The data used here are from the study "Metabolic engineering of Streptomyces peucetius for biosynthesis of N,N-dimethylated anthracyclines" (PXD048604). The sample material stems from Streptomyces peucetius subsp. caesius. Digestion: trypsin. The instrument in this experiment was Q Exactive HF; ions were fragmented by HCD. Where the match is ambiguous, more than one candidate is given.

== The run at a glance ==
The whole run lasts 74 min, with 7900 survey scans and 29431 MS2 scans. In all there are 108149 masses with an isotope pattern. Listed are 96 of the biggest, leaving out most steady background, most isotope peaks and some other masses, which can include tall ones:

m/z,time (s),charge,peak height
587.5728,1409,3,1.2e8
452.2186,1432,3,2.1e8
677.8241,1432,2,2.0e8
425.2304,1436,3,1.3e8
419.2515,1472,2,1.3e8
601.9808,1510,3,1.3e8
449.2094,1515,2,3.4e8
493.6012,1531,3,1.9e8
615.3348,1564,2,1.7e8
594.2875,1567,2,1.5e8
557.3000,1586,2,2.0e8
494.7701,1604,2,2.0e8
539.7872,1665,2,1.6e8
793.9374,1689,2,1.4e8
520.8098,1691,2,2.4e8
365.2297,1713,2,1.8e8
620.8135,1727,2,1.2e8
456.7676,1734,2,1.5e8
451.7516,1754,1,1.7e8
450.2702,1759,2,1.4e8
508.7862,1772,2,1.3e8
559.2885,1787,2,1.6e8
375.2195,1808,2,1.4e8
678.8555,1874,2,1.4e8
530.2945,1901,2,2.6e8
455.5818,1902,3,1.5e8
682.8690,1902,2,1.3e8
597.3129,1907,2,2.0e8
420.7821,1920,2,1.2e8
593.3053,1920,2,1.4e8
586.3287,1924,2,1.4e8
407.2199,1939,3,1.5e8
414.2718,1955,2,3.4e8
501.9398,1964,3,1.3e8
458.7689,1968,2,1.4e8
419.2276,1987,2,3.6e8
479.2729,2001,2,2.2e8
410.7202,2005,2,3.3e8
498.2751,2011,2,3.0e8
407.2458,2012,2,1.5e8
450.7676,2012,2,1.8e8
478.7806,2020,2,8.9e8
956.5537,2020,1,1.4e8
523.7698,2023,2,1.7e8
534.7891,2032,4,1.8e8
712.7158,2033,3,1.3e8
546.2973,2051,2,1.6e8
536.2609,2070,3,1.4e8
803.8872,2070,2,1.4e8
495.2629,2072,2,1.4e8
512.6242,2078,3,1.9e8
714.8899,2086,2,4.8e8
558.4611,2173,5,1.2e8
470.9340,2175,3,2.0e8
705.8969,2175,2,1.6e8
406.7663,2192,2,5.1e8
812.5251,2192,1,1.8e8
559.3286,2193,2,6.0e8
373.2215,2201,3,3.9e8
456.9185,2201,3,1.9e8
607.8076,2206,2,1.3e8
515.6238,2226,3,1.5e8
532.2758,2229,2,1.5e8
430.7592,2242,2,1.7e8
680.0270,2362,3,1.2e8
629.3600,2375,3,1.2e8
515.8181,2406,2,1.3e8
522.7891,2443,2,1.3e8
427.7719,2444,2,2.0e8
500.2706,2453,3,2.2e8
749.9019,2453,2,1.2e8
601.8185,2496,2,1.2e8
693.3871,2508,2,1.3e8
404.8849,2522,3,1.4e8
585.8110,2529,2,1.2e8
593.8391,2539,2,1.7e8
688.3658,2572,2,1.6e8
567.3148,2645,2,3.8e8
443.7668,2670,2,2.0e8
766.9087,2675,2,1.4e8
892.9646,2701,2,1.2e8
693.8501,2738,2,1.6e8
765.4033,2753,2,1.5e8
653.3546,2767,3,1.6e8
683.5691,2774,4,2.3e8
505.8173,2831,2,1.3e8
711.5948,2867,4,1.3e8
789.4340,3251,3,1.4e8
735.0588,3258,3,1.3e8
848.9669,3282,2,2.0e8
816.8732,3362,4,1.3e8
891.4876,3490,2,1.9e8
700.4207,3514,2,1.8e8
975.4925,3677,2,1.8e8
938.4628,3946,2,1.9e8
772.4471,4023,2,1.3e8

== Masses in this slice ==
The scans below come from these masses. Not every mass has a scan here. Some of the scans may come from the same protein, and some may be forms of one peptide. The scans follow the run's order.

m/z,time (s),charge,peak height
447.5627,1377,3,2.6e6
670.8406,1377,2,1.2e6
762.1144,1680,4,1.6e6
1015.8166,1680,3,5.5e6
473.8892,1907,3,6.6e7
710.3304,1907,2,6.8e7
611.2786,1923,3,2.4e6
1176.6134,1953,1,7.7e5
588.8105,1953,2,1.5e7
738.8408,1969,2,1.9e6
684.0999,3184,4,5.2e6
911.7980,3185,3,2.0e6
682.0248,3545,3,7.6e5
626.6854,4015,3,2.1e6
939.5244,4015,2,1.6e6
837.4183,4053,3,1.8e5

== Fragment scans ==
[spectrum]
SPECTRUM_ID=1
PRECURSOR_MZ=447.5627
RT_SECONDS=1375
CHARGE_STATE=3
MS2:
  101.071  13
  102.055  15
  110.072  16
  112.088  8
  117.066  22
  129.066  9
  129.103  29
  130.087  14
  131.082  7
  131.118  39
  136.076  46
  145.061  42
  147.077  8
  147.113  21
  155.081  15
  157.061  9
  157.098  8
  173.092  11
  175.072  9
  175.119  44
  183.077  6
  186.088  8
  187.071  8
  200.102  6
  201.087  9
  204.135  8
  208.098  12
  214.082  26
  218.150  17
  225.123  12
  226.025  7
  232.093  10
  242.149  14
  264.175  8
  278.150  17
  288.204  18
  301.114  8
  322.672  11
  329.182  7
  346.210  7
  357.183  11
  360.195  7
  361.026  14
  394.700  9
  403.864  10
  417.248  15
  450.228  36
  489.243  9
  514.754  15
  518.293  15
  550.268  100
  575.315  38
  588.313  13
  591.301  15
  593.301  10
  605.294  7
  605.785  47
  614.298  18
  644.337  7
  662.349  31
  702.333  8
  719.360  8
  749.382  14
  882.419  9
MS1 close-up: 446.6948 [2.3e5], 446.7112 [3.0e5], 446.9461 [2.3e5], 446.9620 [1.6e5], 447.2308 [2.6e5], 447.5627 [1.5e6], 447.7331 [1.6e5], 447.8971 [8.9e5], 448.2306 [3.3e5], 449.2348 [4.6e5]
Assigned peaks:
- y1, 175.119
- y6++, 450.228
- y7++, 514.754
- y8++, 550.268
- y9++, 614.298
- b2, 242.149
- b5, 605.294
- y4-NH3, 591.301
- y5-NH3, 719.360
- y6-NH3, 882.419
- y9-NH3++, 605.785
- b2-NH3, 225.123
- imm(Q), 101.071
- imm(E), 102.055
- imm(R-NH3), 112.088
- imm(Y), 136.076
Proposed sequence: LQAEYQNYRR 0.99
Source protein: Protein GrpE (grpE, A0ABY6I8V7)

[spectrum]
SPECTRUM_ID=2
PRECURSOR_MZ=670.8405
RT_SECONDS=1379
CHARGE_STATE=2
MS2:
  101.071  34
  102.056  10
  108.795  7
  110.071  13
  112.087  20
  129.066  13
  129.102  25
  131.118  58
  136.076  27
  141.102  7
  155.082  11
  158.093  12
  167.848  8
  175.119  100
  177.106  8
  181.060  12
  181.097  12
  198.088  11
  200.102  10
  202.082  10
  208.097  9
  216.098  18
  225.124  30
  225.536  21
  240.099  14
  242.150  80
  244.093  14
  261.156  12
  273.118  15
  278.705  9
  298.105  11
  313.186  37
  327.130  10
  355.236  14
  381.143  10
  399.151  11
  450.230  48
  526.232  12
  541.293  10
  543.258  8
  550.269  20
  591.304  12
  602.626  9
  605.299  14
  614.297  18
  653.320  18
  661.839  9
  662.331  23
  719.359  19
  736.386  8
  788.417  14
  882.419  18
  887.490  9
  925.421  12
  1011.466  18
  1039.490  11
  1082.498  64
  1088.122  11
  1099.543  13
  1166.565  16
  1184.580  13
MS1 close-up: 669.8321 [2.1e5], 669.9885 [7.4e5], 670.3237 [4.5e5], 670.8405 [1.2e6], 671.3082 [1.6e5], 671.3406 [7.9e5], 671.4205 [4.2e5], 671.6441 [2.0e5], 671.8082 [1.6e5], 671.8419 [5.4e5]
The same neutral mass as scan 1, in a different charge state and at about the same time. Recurring here: that scan's b2, b5, y1, y6++, y8++ and y9++.
Assigned peaks:
- y1, 175.119
- y5, 736.386
- y6++, 450.230
- y8, 1099.543
- y8++, 550.269
- y9++, 614.297
- b2, 242.150
- b3, 313.186
- b5, 605.299
- b9, 1166.565
- y1-NH3, 158.093
- y4-NH3, 591.304
- y5-NH3, 719.359
- y6-NH3, 882.419
- y7-NH3, 1011.466
- y8-NH3, 1082.498
- b2-NH3, 225.124
- prec-H2O++, 661.839
- prec-NH3++, 662.331
- int QA, 200.102
- imm(Q), 101.071
- imm(E), 102.056
- imm(R-NH3), 112.087
- imm(Y), 136.076
Proposed sequence: LQAEYQNYRR 0.99
Source protein: Protein GrpE (grpE, A0ABY6I8V7)

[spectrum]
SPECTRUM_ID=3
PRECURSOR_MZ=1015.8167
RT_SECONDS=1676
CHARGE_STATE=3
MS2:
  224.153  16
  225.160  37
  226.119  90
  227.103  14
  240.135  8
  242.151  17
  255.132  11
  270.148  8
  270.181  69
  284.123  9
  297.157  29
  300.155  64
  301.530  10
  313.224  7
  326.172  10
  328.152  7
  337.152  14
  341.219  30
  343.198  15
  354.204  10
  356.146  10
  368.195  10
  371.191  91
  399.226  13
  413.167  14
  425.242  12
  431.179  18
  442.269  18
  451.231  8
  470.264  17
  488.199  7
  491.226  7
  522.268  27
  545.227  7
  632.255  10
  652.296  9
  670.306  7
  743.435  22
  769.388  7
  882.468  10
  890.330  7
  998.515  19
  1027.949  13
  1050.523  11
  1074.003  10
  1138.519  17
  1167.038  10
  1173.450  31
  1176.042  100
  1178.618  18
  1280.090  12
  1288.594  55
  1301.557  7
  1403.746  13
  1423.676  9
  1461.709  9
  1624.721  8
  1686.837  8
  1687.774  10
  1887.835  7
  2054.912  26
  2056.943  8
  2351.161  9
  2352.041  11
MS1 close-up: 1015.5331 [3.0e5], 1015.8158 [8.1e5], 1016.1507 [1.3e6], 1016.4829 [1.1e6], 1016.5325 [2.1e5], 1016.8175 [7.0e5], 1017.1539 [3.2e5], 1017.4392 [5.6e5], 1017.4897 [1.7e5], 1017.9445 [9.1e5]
Assigned peaks:
- y4, 431.179
- y5, 488.199
- y6, 545.227
- y7, 632.255
- y9, 890.330
- y12, 1173.450
- y13, 1301.557
- y20, 2054.912
- y20++, 1027.949
- y24++, 1176.042
- y26++, 1288.594
- b3, 270.181
- b4, 341.219
- b5, 470.264
- y4-H2O, 413.167
- y24-H2O++, 1167.038
- y26-NH3++, 1280.090
- a4, 313.224
- a5, 442.269
- int PGA, 226.119
- int AAP, 240.135
- int AVA, 242.151
- int PAD, 284.123
- int PGAA, 297.157
- int VAE, 300.155
- int PEE, 356.146
- int PAAQ, 368.195
- int AVAE, 371.191
- int PQPGA, 451.231
- int PQPGAA, 522.268
Proposed sequence: VAVAEPQPGAAPAAQKEEKPADEESGGPEEG 0.90
Source protein: Protein GrpE (grpE, A0ABY6I8V7)

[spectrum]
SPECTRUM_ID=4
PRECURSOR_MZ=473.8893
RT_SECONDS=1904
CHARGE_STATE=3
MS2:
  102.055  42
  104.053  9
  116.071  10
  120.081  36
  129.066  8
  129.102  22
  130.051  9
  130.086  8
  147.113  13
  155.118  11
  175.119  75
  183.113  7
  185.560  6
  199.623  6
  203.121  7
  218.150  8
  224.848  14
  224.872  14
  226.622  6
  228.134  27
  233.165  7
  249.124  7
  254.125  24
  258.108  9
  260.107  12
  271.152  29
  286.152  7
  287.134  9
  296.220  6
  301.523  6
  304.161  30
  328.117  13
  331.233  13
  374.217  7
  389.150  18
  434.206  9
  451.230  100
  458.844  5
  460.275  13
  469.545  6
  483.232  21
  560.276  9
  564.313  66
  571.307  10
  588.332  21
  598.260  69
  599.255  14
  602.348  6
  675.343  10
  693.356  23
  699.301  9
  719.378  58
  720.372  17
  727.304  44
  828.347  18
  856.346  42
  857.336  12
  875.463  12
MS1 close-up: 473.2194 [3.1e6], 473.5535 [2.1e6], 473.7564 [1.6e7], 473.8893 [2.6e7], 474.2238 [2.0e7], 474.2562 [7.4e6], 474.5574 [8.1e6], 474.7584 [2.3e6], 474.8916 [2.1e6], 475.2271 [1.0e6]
Assigned peaks:
- y1, 175.119
- y2, 304.161
- y3, 451.230
- y4, 564.313
- y5, 693.356
- b2, 271.152
- b4, 483.232
- b5, 598.260
- b6, 727.304
- b7, 856.346
- y2-H2O, 286.152
- y2-NH3, 287.134
- y3-NH3, 434.206
- y5-H2O, 675.343
- b2-NH3, 254.125
- a6, 699.301
- a7, 828.347
- int PDD, 328.117
- imm(E), 102.055
- imm(F), 120.081
Proposed sequence: NRPDDEELFER 0.99
Likely co-fragmented peptide: AGVMQEIAK [z=2] - b2 129.066, y1 147.113, y2 218.150, b3 228.134, y3 331.233, y4 460.275, y5 588.332, y6 719.378, y8 875.463

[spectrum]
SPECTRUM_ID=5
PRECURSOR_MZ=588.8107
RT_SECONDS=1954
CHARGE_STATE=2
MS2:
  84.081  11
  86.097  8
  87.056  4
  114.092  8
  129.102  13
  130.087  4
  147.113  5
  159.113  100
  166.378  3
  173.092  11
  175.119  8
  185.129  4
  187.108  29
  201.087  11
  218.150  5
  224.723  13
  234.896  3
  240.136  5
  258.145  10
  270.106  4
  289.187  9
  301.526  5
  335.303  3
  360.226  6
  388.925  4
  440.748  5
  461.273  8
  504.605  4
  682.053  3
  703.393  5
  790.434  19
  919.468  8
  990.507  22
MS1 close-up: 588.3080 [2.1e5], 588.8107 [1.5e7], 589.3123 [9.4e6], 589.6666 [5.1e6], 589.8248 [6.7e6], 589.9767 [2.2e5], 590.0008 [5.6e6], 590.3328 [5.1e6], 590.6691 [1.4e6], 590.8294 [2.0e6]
Assigned peaks:
- y1, 147.113
- y2, 218.150
- y3, 289.187
- y4, 360.226
- y5, 461.273
- y7, 703.393
- y8, 790.434
- y9, 919.468
- y10, 990.507
- b2, 187.108
- b3, 258.145
- y1-H2O, 129.102
- y1-NH3, 130.087
- b3-H2O, 240.136
- a2, 159.113
- int TA, 173.092
- int AE, 201.087
- imm(K-NH3), 84.081
- imm(L/I), 86.097
Proposed sequence: SVAESLETAAAK 0.99
Source protein: Protein GrpE (grpE, A0ABY6I8V7)

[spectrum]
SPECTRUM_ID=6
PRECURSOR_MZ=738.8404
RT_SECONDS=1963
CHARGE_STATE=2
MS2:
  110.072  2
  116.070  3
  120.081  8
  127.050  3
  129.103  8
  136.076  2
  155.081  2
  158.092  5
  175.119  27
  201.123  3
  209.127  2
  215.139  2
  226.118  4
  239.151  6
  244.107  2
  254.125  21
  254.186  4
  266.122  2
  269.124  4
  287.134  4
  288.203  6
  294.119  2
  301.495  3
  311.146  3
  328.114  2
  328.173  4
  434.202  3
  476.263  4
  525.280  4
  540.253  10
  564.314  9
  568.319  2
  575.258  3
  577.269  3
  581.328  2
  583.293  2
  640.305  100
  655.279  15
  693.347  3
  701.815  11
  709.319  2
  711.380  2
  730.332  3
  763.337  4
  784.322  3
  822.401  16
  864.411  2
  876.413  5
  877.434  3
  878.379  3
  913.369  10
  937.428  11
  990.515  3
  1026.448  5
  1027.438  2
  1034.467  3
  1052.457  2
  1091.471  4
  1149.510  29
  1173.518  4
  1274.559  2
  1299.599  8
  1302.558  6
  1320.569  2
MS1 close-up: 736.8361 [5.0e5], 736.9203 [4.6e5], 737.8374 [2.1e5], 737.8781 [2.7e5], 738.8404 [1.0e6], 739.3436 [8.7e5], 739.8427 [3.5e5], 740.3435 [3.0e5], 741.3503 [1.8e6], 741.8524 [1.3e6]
Compared with scan 4, this peptide measures about 57.02 Da heavier. Shared peaks include that scan's y1 and y4. Moved by the same mass: scan 4's b2 to 328.173, b4 to 540.253, b5 to 655.279, b6 to 784.322, b7 to 913.369.
Assigned peaks:
- y1, 175.119
- y4, 564.314
- y6, 822.401
- y7, 937.428
- y8, 1052.457
- y9, 1149.510
- y9++, 575.258
- b2, 328.173
- b4, 540.253
- b5, 655.279
- b6, 784.322
- b7, 913.369
- b8, 1026.448
- b9, 1173.518
- b10, 1302.558
- y1-NH3, 158.092
- y2-NH3, 287.134
- y3-NH3, 434.202
- b2-NH3, 311.146
- a10, 1274.559
- prec-NH3++, 730.332
- int PDD, 328.114
- imm(F), 120.081
Proposed sequence: [Carbamidomethyl]-NRPDDEELFER 0.65

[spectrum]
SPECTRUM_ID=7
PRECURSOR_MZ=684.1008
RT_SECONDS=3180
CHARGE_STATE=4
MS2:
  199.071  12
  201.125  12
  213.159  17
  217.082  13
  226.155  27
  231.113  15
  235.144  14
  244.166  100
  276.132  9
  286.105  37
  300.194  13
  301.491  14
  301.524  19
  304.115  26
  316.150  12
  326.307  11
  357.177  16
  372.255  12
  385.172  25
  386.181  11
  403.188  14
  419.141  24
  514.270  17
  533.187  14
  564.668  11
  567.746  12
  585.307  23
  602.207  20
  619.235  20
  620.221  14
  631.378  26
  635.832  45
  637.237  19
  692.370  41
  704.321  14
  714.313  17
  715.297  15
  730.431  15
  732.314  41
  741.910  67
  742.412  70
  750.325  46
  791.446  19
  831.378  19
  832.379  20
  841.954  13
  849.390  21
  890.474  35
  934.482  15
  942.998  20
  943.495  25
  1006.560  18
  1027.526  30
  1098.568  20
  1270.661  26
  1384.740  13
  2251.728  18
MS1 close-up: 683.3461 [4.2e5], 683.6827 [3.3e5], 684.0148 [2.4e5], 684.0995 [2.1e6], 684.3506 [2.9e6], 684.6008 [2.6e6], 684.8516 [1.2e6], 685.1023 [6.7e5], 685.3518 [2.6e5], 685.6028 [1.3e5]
Assigned peaks:
- y2, 244.166
- y3, 372.255
- y6, 631.378
- y8, 890.474
- y9, 1027.526
- y9++, 514.270
- y10, 1098.568
- y11++, 585.307
- y12, 1270.661
- y12++, 635.832
- y13++, 692.370
- y14++, 741.910
- y15++, 791.446
- y16++, 841.954
- y18++, 942.998
- b2, 276.132
- b6, 637.237
- b7, 750.325
- b8, 849.390
- y2-H2O, 226.155
- y18-NH3++, 934.482
- b3-NH3, 419.141
- b5-NH3, 533.187
- b6-H2O, 619.235
- b6-NH3, 620.221
- b7-H2O, 732.314
- b8-H2O, 831.378
- b8-NH3, 832.379
- int DT-H2O, 199.071
- int SL, 201.125
- int LV, 213.159
- int DT, 217.082
- int SDT-H2O, 286.105
- int SDT, 304.115
- int DTV, 316.150
- y14++ M+1, 742.412
- y18++ M+1, 943.495
Proposed sequence: QFC[Carbamidomethyl]GGSLVSDTVVLTAAHC[Carbamidomethyl]VTGTKPK 0.99

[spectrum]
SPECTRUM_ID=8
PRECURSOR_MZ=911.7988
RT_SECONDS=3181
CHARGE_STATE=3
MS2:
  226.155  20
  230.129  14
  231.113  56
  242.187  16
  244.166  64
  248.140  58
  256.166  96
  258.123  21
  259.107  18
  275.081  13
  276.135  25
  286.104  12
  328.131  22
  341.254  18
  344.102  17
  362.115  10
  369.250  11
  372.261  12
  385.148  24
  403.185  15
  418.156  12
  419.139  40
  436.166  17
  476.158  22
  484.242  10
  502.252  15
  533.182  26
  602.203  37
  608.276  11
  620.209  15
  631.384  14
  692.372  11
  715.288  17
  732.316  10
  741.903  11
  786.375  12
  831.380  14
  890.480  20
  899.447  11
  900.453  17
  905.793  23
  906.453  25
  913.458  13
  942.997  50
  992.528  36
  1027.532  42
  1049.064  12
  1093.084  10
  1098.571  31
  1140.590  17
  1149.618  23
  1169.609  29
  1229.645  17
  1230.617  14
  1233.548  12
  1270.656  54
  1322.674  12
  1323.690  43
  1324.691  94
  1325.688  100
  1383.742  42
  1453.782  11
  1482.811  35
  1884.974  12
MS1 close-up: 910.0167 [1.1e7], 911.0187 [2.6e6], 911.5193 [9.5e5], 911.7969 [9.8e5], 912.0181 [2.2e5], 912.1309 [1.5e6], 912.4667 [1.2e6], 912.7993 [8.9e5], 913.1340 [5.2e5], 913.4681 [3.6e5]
Same neutral mass as scan 7, at another charge and at about the same time. The peaks in common include scan 7's y6, y8, y9, y10, y12, y13++, y14++ and y18++.
Assigned peaks:
- y2, 244.166
- y3, 372.261
- y6, 631.384
- y8, 890.480
- y9, 1027.532
- y10, 1098.571
- y11, 1169.609
- y12, 1270.656
- y13, 1383.742
- y13++, 692.372
- y14, 1482.811
- y14++, 741.903
- y18, 1884.974
- y18++, 942.997
- y19++, 992.528
- y20++, 1049.064
- y23++, 1149.618
- y24++, 1229.645
- b2, 276.135
- b3, 436.166
- y2-H2O, 226.155
- y23-H2O++, 1140.590
- b2-H2O, 258.123
- b2-NH3, 259.107
- b3-H2O, 418.156
- b3-NH3, 419.139
- b4-NH3, 476.158
- b5-NH3, 533.182
- b6-NH3, 620.209
- b7-H2O, 732.316
- b8-H2O, 831.380
- b12-H2O, 1233.548
- b18-H2O++, 913.458
- a2, 248.140
- prec-H2O+++, 905.793
- int C[Carbamidomethyl]GG, 275.081
- int C[Carbamidomethyl]GGS, 362.115
- int VSDT, 403.185
Proposed sequence: QFC[Carbamidomethyl]GGSLVSDTVVLTAAHC[Carbamidomethyl]VTGTKPK 0.99

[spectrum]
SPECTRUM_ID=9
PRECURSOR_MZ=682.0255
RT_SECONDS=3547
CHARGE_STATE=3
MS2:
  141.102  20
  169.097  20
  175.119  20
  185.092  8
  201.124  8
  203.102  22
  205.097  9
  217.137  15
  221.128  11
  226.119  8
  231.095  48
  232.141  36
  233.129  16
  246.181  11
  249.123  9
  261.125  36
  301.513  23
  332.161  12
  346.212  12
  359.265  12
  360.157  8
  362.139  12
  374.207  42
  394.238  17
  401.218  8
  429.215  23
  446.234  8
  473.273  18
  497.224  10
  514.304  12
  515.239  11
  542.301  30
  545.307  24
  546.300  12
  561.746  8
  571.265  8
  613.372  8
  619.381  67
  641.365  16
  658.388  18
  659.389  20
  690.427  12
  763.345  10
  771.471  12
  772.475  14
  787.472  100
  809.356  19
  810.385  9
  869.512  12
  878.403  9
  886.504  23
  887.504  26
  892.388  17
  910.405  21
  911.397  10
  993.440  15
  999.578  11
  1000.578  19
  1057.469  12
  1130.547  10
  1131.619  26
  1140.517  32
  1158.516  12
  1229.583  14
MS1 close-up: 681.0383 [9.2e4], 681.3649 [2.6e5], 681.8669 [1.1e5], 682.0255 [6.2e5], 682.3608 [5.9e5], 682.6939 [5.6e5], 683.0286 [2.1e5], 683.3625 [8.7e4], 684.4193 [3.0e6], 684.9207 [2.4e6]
Assigned peaks:
- y2, 246.181
- y3, 359.265
- y5, 619.381
- y7, 787.472
- y7++, 394.238
- b7, 809.356
- b8, 910.405
- b9, 1057.469
- b10, 1158.516
- y8-NH3, 869.512
- b8-H2O, 892.388
- b10-H2O, 1140.517
- int APY, 332.161
- int PYI, 374.207
- int PAPY, 429.215
- int PYIV, 473.273
- int PAPYIV, 641.365
Proposed sequence: FN[Deamidated]GRFGETFTVPAPYIVK 0.90

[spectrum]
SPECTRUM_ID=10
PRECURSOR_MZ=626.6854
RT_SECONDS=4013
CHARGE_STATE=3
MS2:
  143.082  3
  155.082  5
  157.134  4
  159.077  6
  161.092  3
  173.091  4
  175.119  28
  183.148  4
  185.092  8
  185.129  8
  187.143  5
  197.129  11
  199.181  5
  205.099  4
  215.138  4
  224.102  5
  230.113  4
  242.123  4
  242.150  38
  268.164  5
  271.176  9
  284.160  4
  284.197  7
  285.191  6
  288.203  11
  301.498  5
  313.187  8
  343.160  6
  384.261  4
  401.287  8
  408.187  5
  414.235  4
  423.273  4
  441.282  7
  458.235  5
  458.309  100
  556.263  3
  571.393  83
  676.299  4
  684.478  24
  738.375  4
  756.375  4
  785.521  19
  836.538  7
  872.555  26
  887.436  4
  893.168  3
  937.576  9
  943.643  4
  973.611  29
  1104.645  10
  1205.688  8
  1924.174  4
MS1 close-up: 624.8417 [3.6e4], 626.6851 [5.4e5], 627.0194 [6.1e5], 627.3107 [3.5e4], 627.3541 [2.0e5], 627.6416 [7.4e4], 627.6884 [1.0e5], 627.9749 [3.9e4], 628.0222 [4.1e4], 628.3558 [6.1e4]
Assigned peaks:
- y1, 175.119
- y2, 288.203
- y3, 401.287
- y4, 458.309
- y5, 571.393
- y6, 684.478
- y7, 785.521
- y8, 872.555
- y9, 973.611
- y10, 1104.645
- y11, 1205.688
- b3, 242.150
- b4, 313.187
- b5, 414.235
- y2-NH3, 271.176
- y3-NH3, 384.261
- y4-NH3, 441.282
- b10-H2O, 887.436
- a4, 285.191
- int AT-H2O, 155.082
- int AL-CO, 157.134
- int TG, 159.077
- int AT, 173.091
- int AL, 185.129
- int TL-CO, 187.143
- int TL-H2O, 197.129
- int TL, 215.138
- int ATG, 230.113
- int LLG, 284.197
Proposed sequence: GALATGTTTMTSTLLGLLR 0.99

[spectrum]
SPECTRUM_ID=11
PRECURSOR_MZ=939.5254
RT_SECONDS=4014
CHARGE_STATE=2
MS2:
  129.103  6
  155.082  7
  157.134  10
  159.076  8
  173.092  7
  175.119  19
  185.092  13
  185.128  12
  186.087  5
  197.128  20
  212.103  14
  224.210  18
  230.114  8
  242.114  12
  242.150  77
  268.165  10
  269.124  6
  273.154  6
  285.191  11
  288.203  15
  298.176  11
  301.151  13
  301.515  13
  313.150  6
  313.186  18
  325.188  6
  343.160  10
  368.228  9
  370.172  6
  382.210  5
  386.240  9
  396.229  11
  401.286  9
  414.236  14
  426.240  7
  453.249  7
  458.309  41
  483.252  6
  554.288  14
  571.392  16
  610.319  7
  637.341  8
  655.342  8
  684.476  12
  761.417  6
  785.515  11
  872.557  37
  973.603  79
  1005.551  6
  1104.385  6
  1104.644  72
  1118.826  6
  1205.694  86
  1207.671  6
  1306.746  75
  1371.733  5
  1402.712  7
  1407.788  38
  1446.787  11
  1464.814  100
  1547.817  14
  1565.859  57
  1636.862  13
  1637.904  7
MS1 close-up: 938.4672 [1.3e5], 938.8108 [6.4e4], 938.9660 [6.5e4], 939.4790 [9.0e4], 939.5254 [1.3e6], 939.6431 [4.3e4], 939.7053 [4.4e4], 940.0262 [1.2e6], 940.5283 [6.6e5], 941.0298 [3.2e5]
Same neutral mass as scan 10, in a different charge state and at about the same time. The peaks in common include scan 10's y3, y4, y5, y6, y8, y9, y10 and y11.
Assigned peaks:
- y1, 175.119
- y2, 288.203
- y3, 401.286
- y4, 458.309
- y5, 571.392
- y6, 684.476
- y8, 872.557
- y9, 973.603
- y10, 1104.644
- y11, 1205.694
- y12, 1306.746
- y13, 1407.788
- y14, 1464.814
- y15, 1565.859
- b3, 242.150
- b4, 313.186
- b5, 414.236
- y14-H2O, 1446.787
- b5-H2O, 396.229
- b6-H2O, 453.249
- b7-H2O, 554.288
- b8-H2O, 655.342
- b15-H2O, 1402.712
- a4, 285.191
- a5, 386.240
- int AT-H2O, 155.082
- int AL-CO, 157.134
- int TG, 159.076
- int AT, 173.092
- int AL, 185.128
- int ATG-H2O, 212.103
- int ATG, 230.114
Proposed sequence: GALATGTTTMTSTLLGLLR 0.99

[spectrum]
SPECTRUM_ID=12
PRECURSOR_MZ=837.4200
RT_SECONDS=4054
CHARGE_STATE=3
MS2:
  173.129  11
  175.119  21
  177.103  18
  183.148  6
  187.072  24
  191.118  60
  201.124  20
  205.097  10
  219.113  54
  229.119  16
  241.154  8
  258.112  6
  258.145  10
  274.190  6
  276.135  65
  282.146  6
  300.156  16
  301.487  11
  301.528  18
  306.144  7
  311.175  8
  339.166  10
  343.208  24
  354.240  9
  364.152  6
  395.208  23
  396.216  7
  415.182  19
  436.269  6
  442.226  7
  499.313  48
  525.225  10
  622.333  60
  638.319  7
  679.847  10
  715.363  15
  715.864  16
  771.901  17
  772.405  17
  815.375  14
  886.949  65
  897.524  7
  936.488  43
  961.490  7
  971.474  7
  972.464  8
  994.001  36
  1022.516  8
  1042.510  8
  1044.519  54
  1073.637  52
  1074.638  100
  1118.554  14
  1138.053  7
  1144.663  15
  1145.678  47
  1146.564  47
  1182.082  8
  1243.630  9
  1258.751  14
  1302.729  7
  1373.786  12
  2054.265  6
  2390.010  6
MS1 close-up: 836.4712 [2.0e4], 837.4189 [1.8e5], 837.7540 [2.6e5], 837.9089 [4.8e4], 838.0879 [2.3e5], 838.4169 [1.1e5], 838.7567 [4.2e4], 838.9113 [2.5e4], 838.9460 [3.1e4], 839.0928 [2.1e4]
Assigned peaks:
- y1, 175.119
- y3, 343.208
- y4, 499.313
- y11++, 622.333
- y12++, 679.847
- y13++, 715.363
- y14++, 771.901
- y16++, 886.949
- y17++, 936.488
- y18++, 994.001
- y19++, 1044.519
- y21++, 1146.564
- y22++, 1182.082
- b2, 219.113
- b3, 276.135
- y6-NH3, 815.375
- y8-NH3, 971.474
- y9-NH3, 1042.510
- y21-NH3++, 1138.053
- a2, 191.118
- int VT-CO, 173.129
- int GF-CO, 177.103
- int AD, 187.072
- int VT, 201.124
- int GF, 205.097
- int LAD, 300.156
- int GFT, 306.144
- int FTD, 364.152
- y13++ M+1, 715.864
- y14++ M+1, 772.405
Proposed sequence: FAGFTDVTELADAIAGVW[Dioxidation]DRPAR 0.85

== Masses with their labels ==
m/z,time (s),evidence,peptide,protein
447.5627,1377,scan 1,LQAEYQNYRR,grpE
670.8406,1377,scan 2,LQAEYQNYRR,grpE
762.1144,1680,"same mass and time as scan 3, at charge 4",VAVAEPQPGAAPAAQKEEKPADEESGGPEEG,grpE
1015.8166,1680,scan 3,VAVAEPQPGAAPAAQKEEKPADEESGGPEEG,grpE
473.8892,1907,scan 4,NRPDDEELFER,-
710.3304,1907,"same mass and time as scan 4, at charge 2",NRPDDEELFER,-
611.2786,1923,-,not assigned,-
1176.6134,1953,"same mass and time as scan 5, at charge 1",SVAESLETAAAK,grpE
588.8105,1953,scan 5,SVAESLETAAAK,grpE
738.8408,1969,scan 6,[Carbamidomethyl]-NRPDDEELFER (uncertain),-
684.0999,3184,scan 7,QFC[Carbamidomethyl]GGSLVSDTVVLTAAHC[Carbamidomethyl]VTGTKPK,-
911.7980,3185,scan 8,QFC[Carbamidomethyl]GGSLVSDTVVLTAAHC[Carbamidomethyl]VTGTKPK,-
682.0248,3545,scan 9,FN[Deamidated]GRFGETFTVPAPYIVK,-
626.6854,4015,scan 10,GALATGTTTMTSTLLGLLR,-
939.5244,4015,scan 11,GALATGTTTMTSTLLGLLR,-
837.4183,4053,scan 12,FAGFTDVTELADAIAGVW[Dioxidation]DRPAR,-

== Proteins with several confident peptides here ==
- Scans 1, 2, 3 and 5: 3 peptides of Protein GrpE (grpE, A0ABY6I8V7). These scans cover residues 69-78, 121-132 and 186-216 of its 221 residues.